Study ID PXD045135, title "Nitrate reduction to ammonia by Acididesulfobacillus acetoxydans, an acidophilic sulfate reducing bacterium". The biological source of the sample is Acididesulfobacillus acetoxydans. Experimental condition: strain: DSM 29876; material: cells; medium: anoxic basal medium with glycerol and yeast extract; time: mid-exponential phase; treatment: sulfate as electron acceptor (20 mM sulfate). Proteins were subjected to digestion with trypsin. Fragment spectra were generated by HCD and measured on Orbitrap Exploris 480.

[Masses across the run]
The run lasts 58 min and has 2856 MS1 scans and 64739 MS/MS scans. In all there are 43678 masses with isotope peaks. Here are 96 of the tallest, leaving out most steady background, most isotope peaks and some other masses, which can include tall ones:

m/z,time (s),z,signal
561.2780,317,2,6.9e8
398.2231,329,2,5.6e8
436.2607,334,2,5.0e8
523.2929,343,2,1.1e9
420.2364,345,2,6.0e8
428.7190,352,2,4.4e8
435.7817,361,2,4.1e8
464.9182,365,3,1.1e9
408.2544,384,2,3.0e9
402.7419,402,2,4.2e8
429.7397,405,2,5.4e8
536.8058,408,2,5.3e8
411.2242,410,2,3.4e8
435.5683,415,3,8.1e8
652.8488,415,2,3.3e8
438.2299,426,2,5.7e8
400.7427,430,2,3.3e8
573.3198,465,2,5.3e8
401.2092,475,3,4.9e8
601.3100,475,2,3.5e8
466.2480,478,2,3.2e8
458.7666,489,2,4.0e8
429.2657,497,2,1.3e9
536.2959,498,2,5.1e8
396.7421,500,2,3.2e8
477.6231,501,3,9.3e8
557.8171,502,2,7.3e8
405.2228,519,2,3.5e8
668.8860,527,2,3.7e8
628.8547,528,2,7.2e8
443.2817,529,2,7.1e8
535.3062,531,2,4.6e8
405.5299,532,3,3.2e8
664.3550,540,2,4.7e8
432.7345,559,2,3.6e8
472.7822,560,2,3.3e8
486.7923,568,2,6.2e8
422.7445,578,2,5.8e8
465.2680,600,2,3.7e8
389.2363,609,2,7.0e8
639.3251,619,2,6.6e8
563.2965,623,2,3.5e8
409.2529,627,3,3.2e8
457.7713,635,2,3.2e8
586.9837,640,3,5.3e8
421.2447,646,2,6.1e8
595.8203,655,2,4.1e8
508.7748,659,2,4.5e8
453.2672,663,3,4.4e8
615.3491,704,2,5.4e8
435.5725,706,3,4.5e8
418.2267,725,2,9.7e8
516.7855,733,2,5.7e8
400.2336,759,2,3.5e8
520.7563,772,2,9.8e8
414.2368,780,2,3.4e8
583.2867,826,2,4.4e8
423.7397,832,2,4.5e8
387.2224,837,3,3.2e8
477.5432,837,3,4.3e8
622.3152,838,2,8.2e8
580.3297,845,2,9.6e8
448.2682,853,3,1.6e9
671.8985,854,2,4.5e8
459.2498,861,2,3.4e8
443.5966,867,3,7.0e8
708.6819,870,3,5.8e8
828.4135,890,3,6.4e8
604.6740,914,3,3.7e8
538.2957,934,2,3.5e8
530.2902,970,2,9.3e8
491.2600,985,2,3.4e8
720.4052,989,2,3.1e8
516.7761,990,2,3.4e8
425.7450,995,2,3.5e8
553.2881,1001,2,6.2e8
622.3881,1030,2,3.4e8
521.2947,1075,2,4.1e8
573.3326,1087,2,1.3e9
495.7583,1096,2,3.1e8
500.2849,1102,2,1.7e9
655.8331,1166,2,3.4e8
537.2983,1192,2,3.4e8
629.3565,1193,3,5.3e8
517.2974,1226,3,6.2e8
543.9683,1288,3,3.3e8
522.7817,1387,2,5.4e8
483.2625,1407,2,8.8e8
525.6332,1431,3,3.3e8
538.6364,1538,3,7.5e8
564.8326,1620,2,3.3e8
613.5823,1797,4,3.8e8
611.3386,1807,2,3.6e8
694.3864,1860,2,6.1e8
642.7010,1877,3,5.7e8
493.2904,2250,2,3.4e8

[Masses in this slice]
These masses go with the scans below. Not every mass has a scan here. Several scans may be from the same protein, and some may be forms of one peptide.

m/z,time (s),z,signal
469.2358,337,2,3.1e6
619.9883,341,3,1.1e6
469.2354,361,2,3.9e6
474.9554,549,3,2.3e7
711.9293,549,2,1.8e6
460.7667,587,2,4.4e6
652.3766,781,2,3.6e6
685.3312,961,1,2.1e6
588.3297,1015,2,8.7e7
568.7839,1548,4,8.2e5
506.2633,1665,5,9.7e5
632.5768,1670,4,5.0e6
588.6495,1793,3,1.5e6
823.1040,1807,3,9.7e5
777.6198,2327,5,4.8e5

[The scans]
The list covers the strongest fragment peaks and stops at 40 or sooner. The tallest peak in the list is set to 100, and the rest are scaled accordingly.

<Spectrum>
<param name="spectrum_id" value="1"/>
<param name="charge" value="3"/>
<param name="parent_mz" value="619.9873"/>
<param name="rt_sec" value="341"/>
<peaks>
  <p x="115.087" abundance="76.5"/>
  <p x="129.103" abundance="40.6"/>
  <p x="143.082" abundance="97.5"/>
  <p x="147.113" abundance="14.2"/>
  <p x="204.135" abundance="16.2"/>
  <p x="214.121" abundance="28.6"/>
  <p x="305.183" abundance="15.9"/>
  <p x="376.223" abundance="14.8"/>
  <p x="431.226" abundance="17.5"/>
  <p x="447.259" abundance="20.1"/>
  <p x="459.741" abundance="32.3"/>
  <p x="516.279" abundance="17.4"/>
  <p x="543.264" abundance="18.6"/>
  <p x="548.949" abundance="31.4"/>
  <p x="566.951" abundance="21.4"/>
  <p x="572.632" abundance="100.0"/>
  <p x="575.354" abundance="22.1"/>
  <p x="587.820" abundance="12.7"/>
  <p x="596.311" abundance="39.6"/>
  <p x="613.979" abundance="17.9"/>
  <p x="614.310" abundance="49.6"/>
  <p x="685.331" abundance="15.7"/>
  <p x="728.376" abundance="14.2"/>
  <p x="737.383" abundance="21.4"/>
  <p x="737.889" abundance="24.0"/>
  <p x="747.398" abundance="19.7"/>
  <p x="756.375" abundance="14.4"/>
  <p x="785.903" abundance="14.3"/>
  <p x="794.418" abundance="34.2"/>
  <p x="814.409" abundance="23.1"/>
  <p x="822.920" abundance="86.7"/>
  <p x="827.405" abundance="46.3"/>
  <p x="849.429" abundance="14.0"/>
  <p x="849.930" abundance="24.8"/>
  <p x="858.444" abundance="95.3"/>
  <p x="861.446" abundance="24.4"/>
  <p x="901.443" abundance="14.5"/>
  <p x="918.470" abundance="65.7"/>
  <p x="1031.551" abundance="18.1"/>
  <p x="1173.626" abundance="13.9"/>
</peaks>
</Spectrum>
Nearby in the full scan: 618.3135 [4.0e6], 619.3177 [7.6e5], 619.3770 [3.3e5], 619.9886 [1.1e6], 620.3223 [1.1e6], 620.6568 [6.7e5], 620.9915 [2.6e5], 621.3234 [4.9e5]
Proposed peptide: AAAGNGDKAAIGNGDKAATGK
P(correct): 99%
Annotated peaks: a2 115.09, y1-H2O 129.10, b2 143.08, y1 147.11, y2 204.14, b3 214.12, y3 305.18, y4 376.22, y9 2+ 431.23, y5 447.26, y10 2+ 459.74, y11 2+ 516.28, y18 3+ 548.95, y19 3+ 572.63, y6 575.35, y20 3+ 596.31, prec-H2O 3+ 613.98, prec-NH3 3+ 614.31, b8 685.33, y16-H2O 2+ 728.38, y16 2+ 737.38, y16 2+ isotope 737.89, y8 747.40, b9 756.38, y17-NH3 2+ 785.90, y17 2+ 794.42, y18-NH3 2+ 814.41, y18 2+ 822.92, b10 827.41, y19-H2O 2+ 849.43, y19-NH3 2+ 849.93, y19 2+ 858.44, y9 861.45, y10-NH3 901.44, y10 918.47, y11 1031.55, y13 1173.63

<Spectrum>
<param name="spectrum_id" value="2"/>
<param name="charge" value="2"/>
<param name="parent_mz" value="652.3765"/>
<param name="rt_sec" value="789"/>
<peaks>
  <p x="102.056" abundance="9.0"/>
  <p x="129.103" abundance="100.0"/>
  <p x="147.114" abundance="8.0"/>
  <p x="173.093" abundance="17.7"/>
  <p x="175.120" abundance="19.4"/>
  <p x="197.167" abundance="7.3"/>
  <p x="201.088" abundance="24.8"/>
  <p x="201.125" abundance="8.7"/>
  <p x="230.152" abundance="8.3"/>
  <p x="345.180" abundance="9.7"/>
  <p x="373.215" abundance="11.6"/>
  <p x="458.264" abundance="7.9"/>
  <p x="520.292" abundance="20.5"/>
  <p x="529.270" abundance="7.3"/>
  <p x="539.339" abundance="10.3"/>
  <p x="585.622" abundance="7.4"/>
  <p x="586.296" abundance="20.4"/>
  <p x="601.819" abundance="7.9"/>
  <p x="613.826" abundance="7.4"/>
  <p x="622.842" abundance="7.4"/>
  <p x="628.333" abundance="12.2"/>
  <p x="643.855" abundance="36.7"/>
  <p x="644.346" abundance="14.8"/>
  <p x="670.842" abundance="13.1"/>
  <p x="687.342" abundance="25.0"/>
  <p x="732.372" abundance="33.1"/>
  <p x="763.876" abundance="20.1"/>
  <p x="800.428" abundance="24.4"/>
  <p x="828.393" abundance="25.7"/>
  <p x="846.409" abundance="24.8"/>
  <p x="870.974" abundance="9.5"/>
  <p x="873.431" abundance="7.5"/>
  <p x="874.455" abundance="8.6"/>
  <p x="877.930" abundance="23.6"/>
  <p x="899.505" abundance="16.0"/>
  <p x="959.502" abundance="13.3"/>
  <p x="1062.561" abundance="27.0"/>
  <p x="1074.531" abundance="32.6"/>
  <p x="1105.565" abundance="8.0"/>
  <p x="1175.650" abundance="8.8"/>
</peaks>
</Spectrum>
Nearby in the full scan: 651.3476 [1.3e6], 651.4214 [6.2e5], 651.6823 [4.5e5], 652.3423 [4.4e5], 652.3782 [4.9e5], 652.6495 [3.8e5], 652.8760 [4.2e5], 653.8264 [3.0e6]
Proposed peptide: KIYVITGPNGGGK
P(correct): 99%
Annotated peaks: y1-H2O 129.10, y1 147.11, y6 529.27, y7 586.30, prec-NH3 2+ 643.86, y8 687.34, y9 800.43, y10 899.51, y11 1062.56, y12 1175.65

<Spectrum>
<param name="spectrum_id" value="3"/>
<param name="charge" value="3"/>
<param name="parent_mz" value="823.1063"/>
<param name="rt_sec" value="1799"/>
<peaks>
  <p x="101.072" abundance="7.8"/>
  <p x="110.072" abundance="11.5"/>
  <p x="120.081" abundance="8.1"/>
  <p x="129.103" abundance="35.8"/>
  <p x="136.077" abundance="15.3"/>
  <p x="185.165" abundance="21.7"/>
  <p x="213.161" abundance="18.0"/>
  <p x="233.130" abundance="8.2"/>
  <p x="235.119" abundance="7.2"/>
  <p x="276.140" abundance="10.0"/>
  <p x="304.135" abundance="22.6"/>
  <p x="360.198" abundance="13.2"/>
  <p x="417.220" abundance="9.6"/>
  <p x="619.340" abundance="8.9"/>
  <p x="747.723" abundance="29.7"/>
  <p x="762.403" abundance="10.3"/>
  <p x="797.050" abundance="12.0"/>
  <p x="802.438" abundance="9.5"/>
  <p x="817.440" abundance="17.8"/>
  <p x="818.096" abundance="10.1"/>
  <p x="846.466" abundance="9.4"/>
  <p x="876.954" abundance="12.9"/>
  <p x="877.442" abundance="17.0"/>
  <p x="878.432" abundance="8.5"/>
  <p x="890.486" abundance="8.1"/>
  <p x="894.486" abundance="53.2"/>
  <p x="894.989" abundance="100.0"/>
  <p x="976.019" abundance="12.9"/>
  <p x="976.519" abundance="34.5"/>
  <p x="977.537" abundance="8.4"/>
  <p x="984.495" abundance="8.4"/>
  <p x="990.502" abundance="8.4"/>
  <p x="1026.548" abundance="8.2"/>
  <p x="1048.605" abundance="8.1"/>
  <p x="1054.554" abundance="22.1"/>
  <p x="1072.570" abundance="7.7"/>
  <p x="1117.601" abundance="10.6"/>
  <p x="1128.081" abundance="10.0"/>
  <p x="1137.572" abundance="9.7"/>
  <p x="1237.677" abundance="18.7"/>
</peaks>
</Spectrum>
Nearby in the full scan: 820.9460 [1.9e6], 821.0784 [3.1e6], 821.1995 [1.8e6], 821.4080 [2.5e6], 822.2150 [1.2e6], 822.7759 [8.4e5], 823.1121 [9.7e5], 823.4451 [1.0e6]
Proposed peptide: VIM(ox)GVYPPSAGKIFLDGQDITTK with an M+1 precursor
P(correct): 90%
Annotated peaks: imm(Q) 101.07, imm(F) 120.08, y1-H2O 129.10, imm(Y) 136.08, a2 185.17, b2 213.16, int(M(ox)GV) 304.14, b3 360.20, b4 417.22, y7 762.40, y8 877.44, y17 2+ 894.49, y17 2+ isotope 894.99, y18 2+ 976.02, y18 2+ isotope 976.52, y9 990.50, y10 1137.57

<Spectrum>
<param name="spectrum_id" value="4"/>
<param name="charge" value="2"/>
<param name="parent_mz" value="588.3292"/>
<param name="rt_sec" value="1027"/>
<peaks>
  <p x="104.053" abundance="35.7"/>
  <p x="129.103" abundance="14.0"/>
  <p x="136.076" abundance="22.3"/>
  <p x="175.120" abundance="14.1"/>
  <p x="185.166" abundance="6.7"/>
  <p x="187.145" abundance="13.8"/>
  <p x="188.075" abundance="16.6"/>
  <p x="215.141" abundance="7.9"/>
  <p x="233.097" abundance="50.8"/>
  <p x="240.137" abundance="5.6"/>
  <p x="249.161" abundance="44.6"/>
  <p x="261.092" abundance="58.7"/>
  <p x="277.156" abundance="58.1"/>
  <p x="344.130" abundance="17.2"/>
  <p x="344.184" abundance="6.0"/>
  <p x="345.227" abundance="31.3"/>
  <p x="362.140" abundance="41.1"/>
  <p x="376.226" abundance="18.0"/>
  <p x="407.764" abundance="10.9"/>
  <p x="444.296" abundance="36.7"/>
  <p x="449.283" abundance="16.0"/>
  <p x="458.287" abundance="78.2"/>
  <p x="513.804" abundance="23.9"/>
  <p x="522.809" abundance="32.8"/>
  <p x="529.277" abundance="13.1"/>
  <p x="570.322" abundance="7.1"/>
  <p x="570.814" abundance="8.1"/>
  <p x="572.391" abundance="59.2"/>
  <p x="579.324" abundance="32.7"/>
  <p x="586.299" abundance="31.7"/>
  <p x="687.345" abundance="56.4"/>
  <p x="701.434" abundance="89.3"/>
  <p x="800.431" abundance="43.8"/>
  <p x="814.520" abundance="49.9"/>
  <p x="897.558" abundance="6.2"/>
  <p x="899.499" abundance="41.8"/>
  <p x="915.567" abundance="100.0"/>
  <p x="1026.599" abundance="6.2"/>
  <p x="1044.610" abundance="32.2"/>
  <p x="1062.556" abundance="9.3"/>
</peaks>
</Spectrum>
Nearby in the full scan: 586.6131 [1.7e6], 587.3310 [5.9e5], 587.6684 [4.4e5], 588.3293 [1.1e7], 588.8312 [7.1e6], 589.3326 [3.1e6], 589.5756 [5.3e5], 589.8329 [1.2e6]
Compared with scan 2, the neutral mass is about 128.09 Da lighter. The peaks in common include that scan's y6, y7, y8, y9, y10 and y11.
Proposed peptide: IYVITGPNGGGK
P(correct): 99%
Annotated peaks: y1-H2O 129.10, imm(Y) 136.08, a2 249.16, b2 277.16, b3 376.23, y6 529.28, prec-H2O 2+ 579.32, y7 586.30, y8 687.35, y9 800.43, y10 899.50, y11 1062.56

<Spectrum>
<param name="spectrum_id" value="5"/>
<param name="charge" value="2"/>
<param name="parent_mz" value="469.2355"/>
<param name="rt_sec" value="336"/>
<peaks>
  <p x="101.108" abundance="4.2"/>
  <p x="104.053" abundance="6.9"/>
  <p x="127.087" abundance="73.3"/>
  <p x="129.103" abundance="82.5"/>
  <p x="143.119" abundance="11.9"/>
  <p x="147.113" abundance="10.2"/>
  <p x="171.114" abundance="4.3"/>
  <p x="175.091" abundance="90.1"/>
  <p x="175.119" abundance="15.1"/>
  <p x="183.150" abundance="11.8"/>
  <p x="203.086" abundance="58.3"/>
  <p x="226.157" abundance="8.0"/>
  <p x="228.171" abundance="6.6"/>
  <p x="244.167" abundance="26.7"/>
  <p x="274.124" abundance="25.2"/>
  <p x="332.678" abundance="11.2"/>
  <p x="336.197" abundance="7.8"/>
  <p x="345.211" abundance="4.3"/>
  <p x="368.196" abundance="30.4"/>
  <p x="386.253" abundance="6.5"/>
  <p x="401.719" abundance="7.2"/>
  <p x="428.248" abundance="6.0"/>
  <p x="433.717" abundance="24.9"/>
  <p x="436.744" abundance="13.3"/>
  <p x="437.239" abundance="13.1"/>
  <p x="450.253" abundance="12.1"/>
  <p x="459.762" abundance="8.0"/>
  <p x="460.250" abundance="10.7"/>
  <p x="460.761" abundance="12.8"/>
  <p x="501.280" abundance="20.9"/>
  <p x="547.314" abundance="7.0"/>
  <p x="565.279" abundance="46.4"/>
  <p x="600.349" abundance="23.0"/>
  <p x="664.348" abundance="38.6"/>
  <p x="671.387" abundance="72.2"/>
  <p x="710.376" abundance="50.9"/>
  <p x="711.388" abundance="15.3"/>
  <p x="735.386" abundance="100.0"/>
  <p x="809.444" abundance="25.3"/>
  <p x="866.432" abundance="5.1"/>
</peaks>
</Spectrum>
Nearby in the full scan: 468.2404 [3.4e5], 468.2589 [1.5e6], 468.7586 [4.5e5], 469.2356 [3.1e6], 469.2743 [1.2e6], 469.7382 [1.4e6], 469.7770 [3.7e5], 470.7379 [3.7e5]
Proposed peptide: AMAVDM(ox)KR
P(correct): 99%
Annotated peaks: imm(K) 101.11, imm(M) 104.05, int(AV-CO) 143.12, int(AV) 171.11, a2 175.09, y1 175.12, b2 203.09, b3 274.12, y5 2+ 332.68, y6-CH4SO 2+ 336.20, y6 2+ 368.20, y3-CH4SO 386.25, y7-CH4SO 2+ 401.72, y7 2+ 433.72, prec-CH4SO 2+ 437.24, y3 450.25, y4-CH4SO 501.28, y4 565.28, y5-CH4SO 600.35, y5 664.35, y6-CH4SO 671.39, y6 735.39, y7 866.43

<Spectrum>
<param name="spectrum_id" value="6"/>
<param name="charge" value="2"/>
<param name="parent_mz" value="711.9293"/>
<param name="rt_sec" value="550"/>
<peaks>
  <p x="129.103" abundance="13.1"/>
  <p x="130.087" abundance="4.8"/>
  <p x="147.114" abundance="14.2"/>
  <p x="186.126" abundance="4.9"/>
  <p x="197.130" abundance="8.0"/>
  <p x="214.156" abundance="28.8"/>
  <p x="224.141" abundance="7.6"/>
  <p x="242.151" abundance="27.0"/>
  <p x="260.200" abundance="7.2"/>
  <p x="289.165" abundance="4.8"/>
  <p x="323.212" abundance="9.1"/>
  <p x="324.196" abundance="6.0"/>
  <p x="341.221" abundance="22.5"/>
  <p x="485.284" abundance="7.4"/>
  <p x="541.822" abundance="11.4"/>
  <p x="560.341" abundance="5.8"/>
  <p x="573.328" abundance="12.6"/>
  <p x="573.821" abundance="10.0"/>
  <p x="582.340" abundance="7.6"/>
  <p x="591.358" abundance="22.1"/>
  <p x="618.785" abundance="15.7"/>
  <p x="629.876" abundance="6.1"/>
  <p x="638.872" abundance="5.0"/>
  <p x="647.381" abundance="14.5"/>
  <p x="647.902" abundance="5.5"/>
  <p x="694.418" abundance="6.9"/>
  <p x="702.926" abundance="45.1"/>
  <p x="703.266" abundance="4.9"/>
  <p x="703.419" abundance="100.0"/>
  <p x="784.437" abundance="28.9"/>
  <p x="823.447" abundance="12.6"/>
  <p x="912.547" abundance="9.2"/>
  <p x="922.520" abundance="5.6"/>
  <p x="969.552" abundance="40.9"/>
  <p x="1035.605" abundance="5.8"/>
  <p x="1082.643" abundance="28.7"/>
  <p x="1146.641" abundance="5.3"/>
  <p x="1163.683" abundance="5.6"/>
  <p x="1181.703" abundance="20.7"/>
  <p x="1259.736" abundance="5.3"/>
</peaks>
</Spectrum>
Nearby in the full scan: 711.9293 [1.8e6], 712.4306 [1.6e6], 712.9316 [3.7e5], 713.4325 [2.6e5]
Proposed peptide: QIVIGKHSGTAAIK
P(correct): 99%
Annotated peaks: y1-H2O 129.10, y1-NH3 130.09, y1 147.11, int(GK) 186.13, a2 214.16, b2-H2O 224.14, b2 242.15, y2 260.20, b3-H2O 323.21, y7 2+ 324.20, b3 341.22, y10 2+ 485.28, y11 2+ 541.82, y6 560.34, b12-H2O 2+ 573.33, b12-NH3 2+ 573.82, b12 2+ 582.34, y12 2+ 591.36, b13-H2O 2+ 629.88, b13 2+ 638.87, y7 647.38, y13 2+ 647.90, prec-H2O 2+ 702.93, prec-NH3 2+ 703.42, y8 784.44, y9 912.55, y10 969.55, y11 1082.64, b12-NH3 1146.64, y12-H2O 1163.68, y12 1181.70, b13-NH3 1259.74

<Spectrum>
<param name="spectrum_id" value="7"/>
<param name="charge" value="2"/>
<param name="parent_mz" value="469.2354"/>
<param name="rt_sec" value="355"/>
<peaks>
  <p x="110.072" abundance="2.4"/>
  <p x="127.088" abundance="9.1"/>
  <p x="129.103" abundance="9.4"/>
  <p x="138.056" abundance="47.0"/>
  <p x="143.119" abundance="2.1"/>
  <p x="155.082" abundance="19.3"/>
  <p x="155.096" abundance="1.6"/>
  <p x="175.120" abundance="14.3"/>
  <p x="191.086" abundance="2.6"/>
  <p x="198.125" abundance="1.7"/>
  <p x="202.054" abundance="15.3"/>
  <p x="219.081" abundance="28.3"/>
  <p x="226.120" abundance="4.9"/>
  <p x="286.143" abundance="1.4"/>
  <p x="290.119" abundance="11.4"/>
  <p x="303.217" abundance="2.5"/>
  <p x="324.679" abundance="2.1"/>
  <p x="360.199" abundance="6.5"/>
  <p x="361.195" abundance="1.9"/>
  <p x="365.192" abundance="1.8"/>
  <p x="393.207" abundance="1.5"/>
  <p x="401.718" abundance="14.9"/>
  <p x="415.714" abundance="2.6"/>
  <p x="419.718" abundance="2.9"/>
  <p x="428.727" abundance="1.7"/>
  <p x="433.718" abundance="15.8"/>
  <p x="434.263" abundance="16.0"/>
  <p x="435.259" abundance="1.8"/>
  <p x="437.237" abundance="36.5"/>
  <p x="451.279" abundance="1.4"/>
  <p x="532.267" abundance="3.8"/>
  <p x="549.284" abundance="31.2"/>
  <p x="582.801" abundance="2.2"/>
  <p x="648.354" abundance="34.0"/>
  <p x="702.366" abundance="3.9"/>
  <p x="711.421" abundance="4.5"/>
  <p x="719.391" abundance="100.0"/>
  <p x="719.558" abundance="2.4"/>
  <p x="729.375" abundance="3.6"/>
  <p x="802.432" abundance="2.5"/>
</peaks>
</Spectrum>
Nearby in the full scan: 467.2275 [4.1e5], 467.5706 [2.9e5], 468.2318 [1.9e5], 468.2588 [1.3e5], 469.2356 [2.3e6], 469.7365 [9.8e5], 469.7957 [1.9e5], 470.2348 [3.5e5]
Proposed peptide: AM(ox)AVDMKR
P(correct): 99%
Annotated peaks: b2-CH4SO 155.08, y1 175.12, a2 191.09, b2 219.08, b3-CH4SO 226.12, int(AVD) 286.14, b3 290.12, y2 303.22, y5 2+ 324.68, y6 2+ 360.20, y7-CH4SO 2+ 401.72, y7 2+ 433.72, prec-CH4SO 2+ 437.24, y4 549.28, y5 648.35, y6-NH3 702.37, y6 719.39, y7-CH4SO 802.43

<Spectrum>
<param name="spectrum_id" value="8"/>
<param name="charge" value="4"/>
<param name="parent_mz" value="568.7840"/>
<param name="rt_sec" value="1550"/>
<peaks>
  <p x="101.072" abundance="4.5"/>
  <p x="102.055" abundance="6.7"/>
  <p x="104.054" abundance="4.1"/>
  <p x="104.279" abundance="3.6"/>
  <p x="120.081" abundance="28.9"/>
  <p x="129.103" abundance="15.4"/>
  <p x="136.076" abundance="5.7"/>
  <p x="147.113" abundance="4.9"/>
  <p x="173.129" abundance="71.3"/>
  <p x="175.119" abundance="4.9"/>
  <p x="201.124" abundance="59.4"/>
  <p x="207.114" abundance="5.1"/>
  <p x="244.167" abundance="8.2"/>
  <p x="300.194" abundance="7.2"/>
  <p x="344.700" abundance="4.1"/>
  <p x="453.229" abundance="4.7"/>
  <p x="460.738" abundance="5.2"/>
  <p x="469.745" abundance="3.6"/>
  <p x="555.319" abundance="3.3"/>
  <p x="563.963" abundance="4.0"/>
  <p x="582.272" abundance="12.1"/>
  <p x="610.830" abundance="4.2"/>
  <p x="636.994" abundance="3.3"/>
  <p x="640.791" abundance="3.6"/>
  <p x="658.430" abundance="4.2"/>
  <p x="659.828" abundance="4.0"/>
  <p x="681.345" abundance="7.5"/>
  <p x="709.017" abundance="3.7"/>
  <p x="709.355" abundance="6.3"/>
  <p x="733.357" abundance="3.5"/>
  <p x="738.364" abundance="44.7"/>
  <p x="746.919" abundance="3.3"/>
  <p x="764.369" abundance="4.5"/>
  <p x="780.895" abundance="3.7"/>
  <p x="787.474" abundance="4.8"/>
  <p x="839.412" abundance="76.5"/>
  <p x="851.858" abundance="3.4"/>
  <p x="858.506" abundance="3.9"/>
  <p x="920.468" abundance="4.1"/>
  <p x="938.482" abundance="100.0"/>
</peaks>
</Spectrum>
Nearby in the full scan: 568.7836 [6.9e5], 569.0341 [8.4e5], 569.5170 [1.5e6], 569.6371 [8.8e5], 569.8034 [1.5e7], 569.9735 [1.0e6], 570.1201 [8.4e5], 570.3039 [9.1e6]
Proposed peptide: FSEYGKEISDEEAEELLKR
P(correct): 90%
Annotated peaks: imm(E) 102.06, imm(F) 120.08, imm(Y) 136.08, y1 175.12, a2 207.11, y16 3+ 636.99, y5 658.43, y11 2+ 659.83, y18 3+ 709.02, y18 3+ isotope 709.36, y13 2+ 780.90, y6 787.47, y7 858.51

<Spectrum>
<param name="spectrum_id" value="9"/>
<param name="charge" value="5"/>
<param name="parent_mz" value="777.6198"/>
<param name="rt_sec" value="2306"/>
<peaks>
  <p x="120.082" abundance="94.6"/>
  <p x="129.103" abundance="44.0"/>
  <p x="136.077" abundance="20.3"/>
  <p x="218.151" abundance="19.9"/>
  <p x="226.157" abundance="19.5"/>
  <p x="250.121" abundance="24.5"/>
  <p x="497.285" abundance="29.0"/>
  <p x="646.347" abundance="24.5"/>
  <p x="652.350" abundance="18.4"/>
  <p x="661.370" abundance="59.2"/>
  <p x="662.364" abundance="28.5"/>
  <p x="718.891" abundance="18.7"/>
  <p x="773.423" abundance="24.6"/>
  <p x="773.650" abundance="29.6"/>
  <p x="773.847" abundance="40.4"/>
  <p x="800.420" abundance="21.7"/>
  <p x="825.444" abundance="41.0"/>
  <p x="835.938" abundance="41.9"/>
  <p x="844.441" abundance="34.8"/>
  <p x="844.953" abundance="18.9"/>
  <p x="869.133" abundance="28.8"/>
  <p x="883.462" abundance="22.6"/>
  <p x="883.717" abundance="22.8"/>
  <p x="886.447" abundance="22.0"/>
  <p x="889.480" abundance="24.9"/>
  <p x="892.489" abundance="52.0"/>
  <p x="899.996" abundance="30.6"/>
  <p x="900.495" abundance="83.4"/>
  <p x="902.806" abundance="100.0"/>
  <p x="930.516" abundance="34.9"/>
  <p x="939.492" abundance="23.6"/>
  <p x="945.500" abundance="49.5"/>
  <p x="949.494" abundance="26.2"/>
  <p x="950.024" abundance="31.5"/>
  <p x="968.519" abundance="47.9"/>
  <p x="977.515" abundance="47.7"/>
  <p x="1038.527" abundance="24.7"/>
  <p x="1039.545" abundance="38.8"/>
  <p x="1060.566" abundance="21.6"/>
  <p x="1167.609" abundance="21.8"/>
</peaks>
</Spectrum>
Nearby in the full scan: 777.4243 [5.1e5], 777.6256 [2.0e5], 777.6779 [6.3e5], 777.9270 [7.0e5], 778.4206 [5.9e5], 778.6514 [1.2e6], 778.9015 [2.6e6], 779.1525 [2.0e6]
Proposed peptide: no peptide assigned

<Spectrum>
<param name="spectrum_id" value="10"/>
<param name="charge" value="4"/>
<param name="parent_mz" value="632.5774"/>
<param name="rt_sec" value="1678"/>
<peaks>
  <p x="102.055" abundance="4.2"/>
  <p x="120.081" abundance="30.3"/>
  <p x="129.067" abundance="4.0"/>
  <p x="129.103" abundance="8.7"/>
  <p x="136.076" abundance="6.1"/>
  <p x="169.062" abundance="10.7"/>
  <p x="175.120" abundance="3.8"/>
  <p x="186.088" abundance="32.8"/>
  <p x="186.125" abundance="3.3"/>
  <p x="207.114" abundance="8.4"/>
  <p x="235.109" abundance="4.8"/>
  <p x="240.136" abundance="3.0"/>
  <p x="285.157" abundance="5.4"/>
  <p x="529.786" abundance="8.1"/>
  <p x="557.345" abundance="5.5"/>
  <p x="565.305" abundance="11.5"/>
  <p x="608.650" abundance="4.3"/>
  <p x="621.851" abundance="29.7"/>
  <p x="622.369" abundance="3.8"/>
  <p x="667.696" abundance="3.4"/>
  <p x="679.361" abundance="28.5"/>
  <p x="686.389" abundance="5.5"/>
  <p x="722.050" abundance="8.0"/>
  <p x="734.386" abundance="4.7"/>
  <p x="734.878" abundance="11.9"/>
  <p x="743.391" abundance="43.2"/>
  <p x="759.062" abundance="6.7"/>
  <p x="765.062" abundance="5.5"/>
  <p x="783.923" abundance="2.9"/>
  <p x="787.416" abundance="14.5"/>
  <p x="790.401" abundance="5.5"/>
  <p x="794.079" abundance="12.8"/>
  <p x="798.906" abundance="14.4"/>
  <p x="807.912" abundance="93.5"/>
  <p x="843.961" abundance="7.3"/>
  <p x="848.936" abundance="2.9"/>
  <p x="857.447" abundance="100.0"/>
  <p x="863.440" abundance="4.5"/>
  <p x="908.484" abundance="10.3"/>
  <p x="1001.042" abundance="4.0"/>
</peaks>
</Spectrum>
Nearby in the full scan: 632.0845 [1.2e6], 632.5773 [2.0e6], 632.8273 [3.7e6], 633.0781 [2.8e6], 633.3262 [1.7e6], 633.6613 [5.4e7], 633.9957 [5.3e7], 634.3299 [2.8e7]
Compared with scan 8, this peptide measures about 255.17 Da heavier. Shared peaks include scan 8's y1. Shifted by that mass, divided by the ion's charge: scan 8's y11 2+ to 787.42 (y13 2+ here), y13 2+ to 908.48 (y15 2+ here), y16 3+ to 722.05 (y18 3+ here), y18 3+ to 794.08 (y20 3+ here).
Proposed peptide: FSEYGKEISDEEAEELLKRVR
P(correct): 99%
Annotated peaks: imm(E) 102.06, imm(F) 120.08, imm(Y) 136.08, y1 175.12, a2 207.11, b2 235.11, y9 2+ 557.35, y17 3+ 667.70, y11 2+ 686.39, y18 3+ 722.05, y19 3+ 765.06, y13 2+ 787.42, y20 3+ 794.08, y14 2+ 843.96, y15 2+ 908.48, y17 2+ 1001.04

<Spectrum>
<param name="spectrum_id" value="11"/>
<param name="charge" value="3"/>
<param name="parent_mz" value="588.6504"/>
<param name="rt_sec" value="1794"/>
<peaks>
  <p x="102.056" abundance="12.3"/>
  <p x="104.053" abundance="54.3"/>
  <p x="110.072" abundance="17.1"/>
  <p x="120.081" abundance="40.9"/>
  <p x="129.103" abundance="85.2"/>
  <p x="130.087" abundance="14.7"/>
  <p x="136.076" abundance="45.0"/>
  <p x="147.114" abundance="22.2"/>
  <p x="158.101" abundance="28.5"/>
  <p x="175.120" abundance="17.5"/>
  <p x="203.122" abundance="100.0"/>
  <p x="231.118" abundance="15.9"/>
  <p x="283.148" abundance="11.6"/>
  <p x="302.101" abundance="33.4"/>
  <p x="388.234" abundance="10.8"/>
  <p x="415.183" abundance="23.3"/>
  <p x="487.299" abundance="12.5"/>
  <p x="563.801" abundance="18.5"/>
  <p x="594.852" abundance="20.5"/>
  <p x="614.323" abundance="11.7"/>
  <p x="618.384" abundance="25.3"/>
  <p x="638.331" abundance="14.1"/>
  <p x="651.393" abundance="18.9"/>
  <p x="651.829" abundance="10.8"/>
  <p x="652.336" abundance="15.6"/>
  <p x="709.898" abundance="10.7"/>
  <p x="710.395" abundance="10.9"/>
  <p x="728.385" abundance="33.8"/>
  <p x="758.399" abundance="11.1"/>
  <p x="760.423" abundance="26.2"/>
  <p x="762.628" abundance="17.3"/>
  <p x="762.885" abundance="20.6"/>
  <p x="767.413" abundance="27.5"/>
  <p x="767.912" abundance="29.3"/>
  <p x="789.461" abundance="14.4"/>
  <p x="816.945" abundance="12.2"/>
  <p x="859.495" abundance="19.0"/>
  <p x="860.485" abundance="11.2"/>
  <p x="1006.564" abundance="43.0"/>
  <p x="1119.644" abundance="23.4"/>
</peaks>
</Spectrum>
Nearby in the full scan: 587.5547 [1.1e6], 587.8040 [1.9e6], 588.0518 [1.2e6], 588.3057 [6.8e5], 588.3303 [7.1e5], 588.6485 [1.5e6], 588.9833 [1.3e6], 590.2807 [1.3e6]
Proposed peptide: MVDADILFVKQVEEK
P(correct): 99%
Annotated peaks: imm(E) 102.06, imm(M) 104.05, imm(F) 120.08, y1-H2O 129.10, y1-NH3 130.09, y1 147.11, a2 203.12, b2 231.12, int(DAD) 302.10, int(DADI) 415.18, y5-H2O 614.32, y12 2+ 709.90, y12 2+ isotope 710.40, y13-H2O 2+ 758.40, y6 760.42, y13 2+ 767.41, y13 2+ isotope 767.91, y14 2+ 816.95, y7 859.50, y8 1006.56, y9 1119.64

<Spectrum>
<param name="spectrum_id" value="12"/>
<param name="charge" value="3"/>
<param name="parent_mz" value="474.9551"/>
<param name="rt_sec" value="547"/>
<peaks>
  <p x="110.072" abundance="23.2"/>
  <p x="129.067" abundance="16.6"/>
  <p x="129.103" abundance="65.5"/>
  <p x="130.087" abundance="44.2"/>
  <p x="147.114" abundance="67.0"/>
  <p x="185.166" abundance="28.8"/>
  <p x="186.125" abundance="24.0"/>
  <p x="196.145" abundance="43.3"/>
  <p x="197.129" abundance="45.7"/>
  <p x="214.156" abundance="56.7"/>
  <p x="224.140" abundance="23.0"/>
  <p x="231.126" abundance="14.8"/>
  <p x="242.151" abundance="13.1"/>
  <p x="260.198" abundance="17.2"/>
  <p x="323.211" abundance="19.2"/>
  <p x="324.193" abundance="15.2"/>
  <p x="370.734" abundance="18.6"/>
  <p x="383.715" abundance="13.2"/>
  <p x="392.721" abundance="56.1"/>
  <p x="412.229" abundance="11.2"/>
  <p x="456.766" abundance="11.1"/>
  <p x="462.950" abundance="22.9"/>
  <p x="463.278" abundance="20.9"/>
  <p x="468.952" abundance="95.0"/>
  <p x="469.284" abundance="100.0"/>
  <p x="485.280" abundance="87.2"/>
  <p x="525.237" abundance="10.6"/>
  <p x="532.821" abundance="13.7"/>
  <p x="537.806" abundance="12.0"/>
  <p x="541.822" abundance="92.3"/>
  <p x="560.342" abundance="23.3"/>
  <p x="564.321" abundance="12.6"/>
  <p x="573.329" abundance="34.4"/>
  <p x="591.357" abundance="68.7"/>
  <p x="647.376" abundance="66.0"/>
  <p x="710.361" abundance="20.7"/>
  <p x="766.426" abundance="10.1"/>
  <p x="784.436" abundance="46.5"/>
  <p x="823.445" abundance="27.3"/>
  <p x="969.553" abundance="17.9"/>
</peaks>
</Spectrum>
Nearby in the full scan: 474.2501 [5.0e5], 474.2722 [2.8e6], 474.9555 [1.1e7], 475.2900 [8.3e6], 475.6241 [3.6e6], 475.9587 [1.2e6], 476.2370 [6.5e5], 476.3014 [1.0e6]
Same neutral mass as scan 6, at another charge and at about the same time. The peaks in common include that scan's y6, y7, y7 2+, y8, y10, y10 2+, y11 2+ and y12 2+.
Proposed peptide: QIVIGKHSGTAAIK
P(correct): 99%
Annotated peaks: imm(H) 110.07, y1-H2O 129.10, y1-NH3 130.09, y1 147.11, int(GK) 186.13, a2 214.16, b2-H2O 224.14, b2 242.15, y2 260.20, b3-H2O 323.21, y7 2+ 324.19, y8-H2O 2+ 383.72, y8 2+ 392.72, y9 2+ 456.77, prec-H2O 3+ 468.95, prec-NH3 3+ 469.28, y10 2+ 485.28, y11-H2O 2+ 532.82, b11-H2O 2+ 537.81, y11 2+ 541.82, y6 560.34, b12-H2O 2+ 573.33, y12 2+ 591.36, y7 647.38, y8-H2O 766.43, y8 784.44, y10 969.55

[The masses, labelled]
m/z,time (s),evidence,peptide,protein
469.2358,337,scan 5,AMAVDM(ox)KR,2-isopropylmalate synthase 2 (A0A8S0VXX2)
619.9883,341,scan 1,AAAGNGDKAAIGNGDKAATGK,"RCC1 domain-containing protein, alpha-tubulin suppressor (A0A8S0W970)"
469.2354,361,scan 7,AM(ox)AVDMKR,2-isopropylmalate synthase 2 (A0A8S0VXX2)
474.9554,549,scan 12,QIVIGKHSGTAAIK,2-isopropylmalate synthase 2 (A0A8S0VXX2)
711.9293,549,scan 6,QIVIGKHSGTAAIK,2-isopropylmalate synthase 2 (A0A8S0VXX2)
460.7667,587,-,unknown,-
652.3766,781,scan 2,KIYVITGPNGGGK,ABC transporter (A0A8S0X5K1)
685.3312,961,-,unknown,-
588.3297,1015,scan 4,IYVITGPNGGGK,ABC transporter (A0A8S0X5K1)
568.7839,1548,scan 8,FSEYGKEISDEEAEELLKR,2-isopropylmalate synthase 2 (A0A8S0VXX2)
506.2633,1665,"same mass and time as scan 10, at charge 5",FSEYGKEISDEEAEELLKRVR,2-isopropylmalate synthase 2 (A0A8S0VXX2)
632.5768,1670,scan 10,FSEYGKEISDEEAEELLKRVR,2-isopropylmalate synthase 2 (A0A8S0VXX2)
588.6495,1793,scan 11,MVDADILFVKQVEEK,MarR-type HTH domain protein (A0A8S0VVH8)
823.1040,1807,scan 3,VIM(ox)GVYPPSAGKIFLDGQDITTK with an M+1 precursor,ABC transporter (A0A8S0X5K1)
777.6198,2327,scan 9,unknown,-

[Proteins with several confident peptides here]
- Scans 2, 3 and 4: 3 peptides of ABC transporter (DEACI_2398, A0A8S0X5K1). These scans cover residues 31-43 and 49-71 of its 249 residues.
- Scans 5, 6, 7, 8, 10 and 12: 4 peptides of 2-isopropylmalate synthase 2 (DEACI_2848, A0A8S0VXX2). These scans cover residues 347-360 and 363-391 of its 409 residues.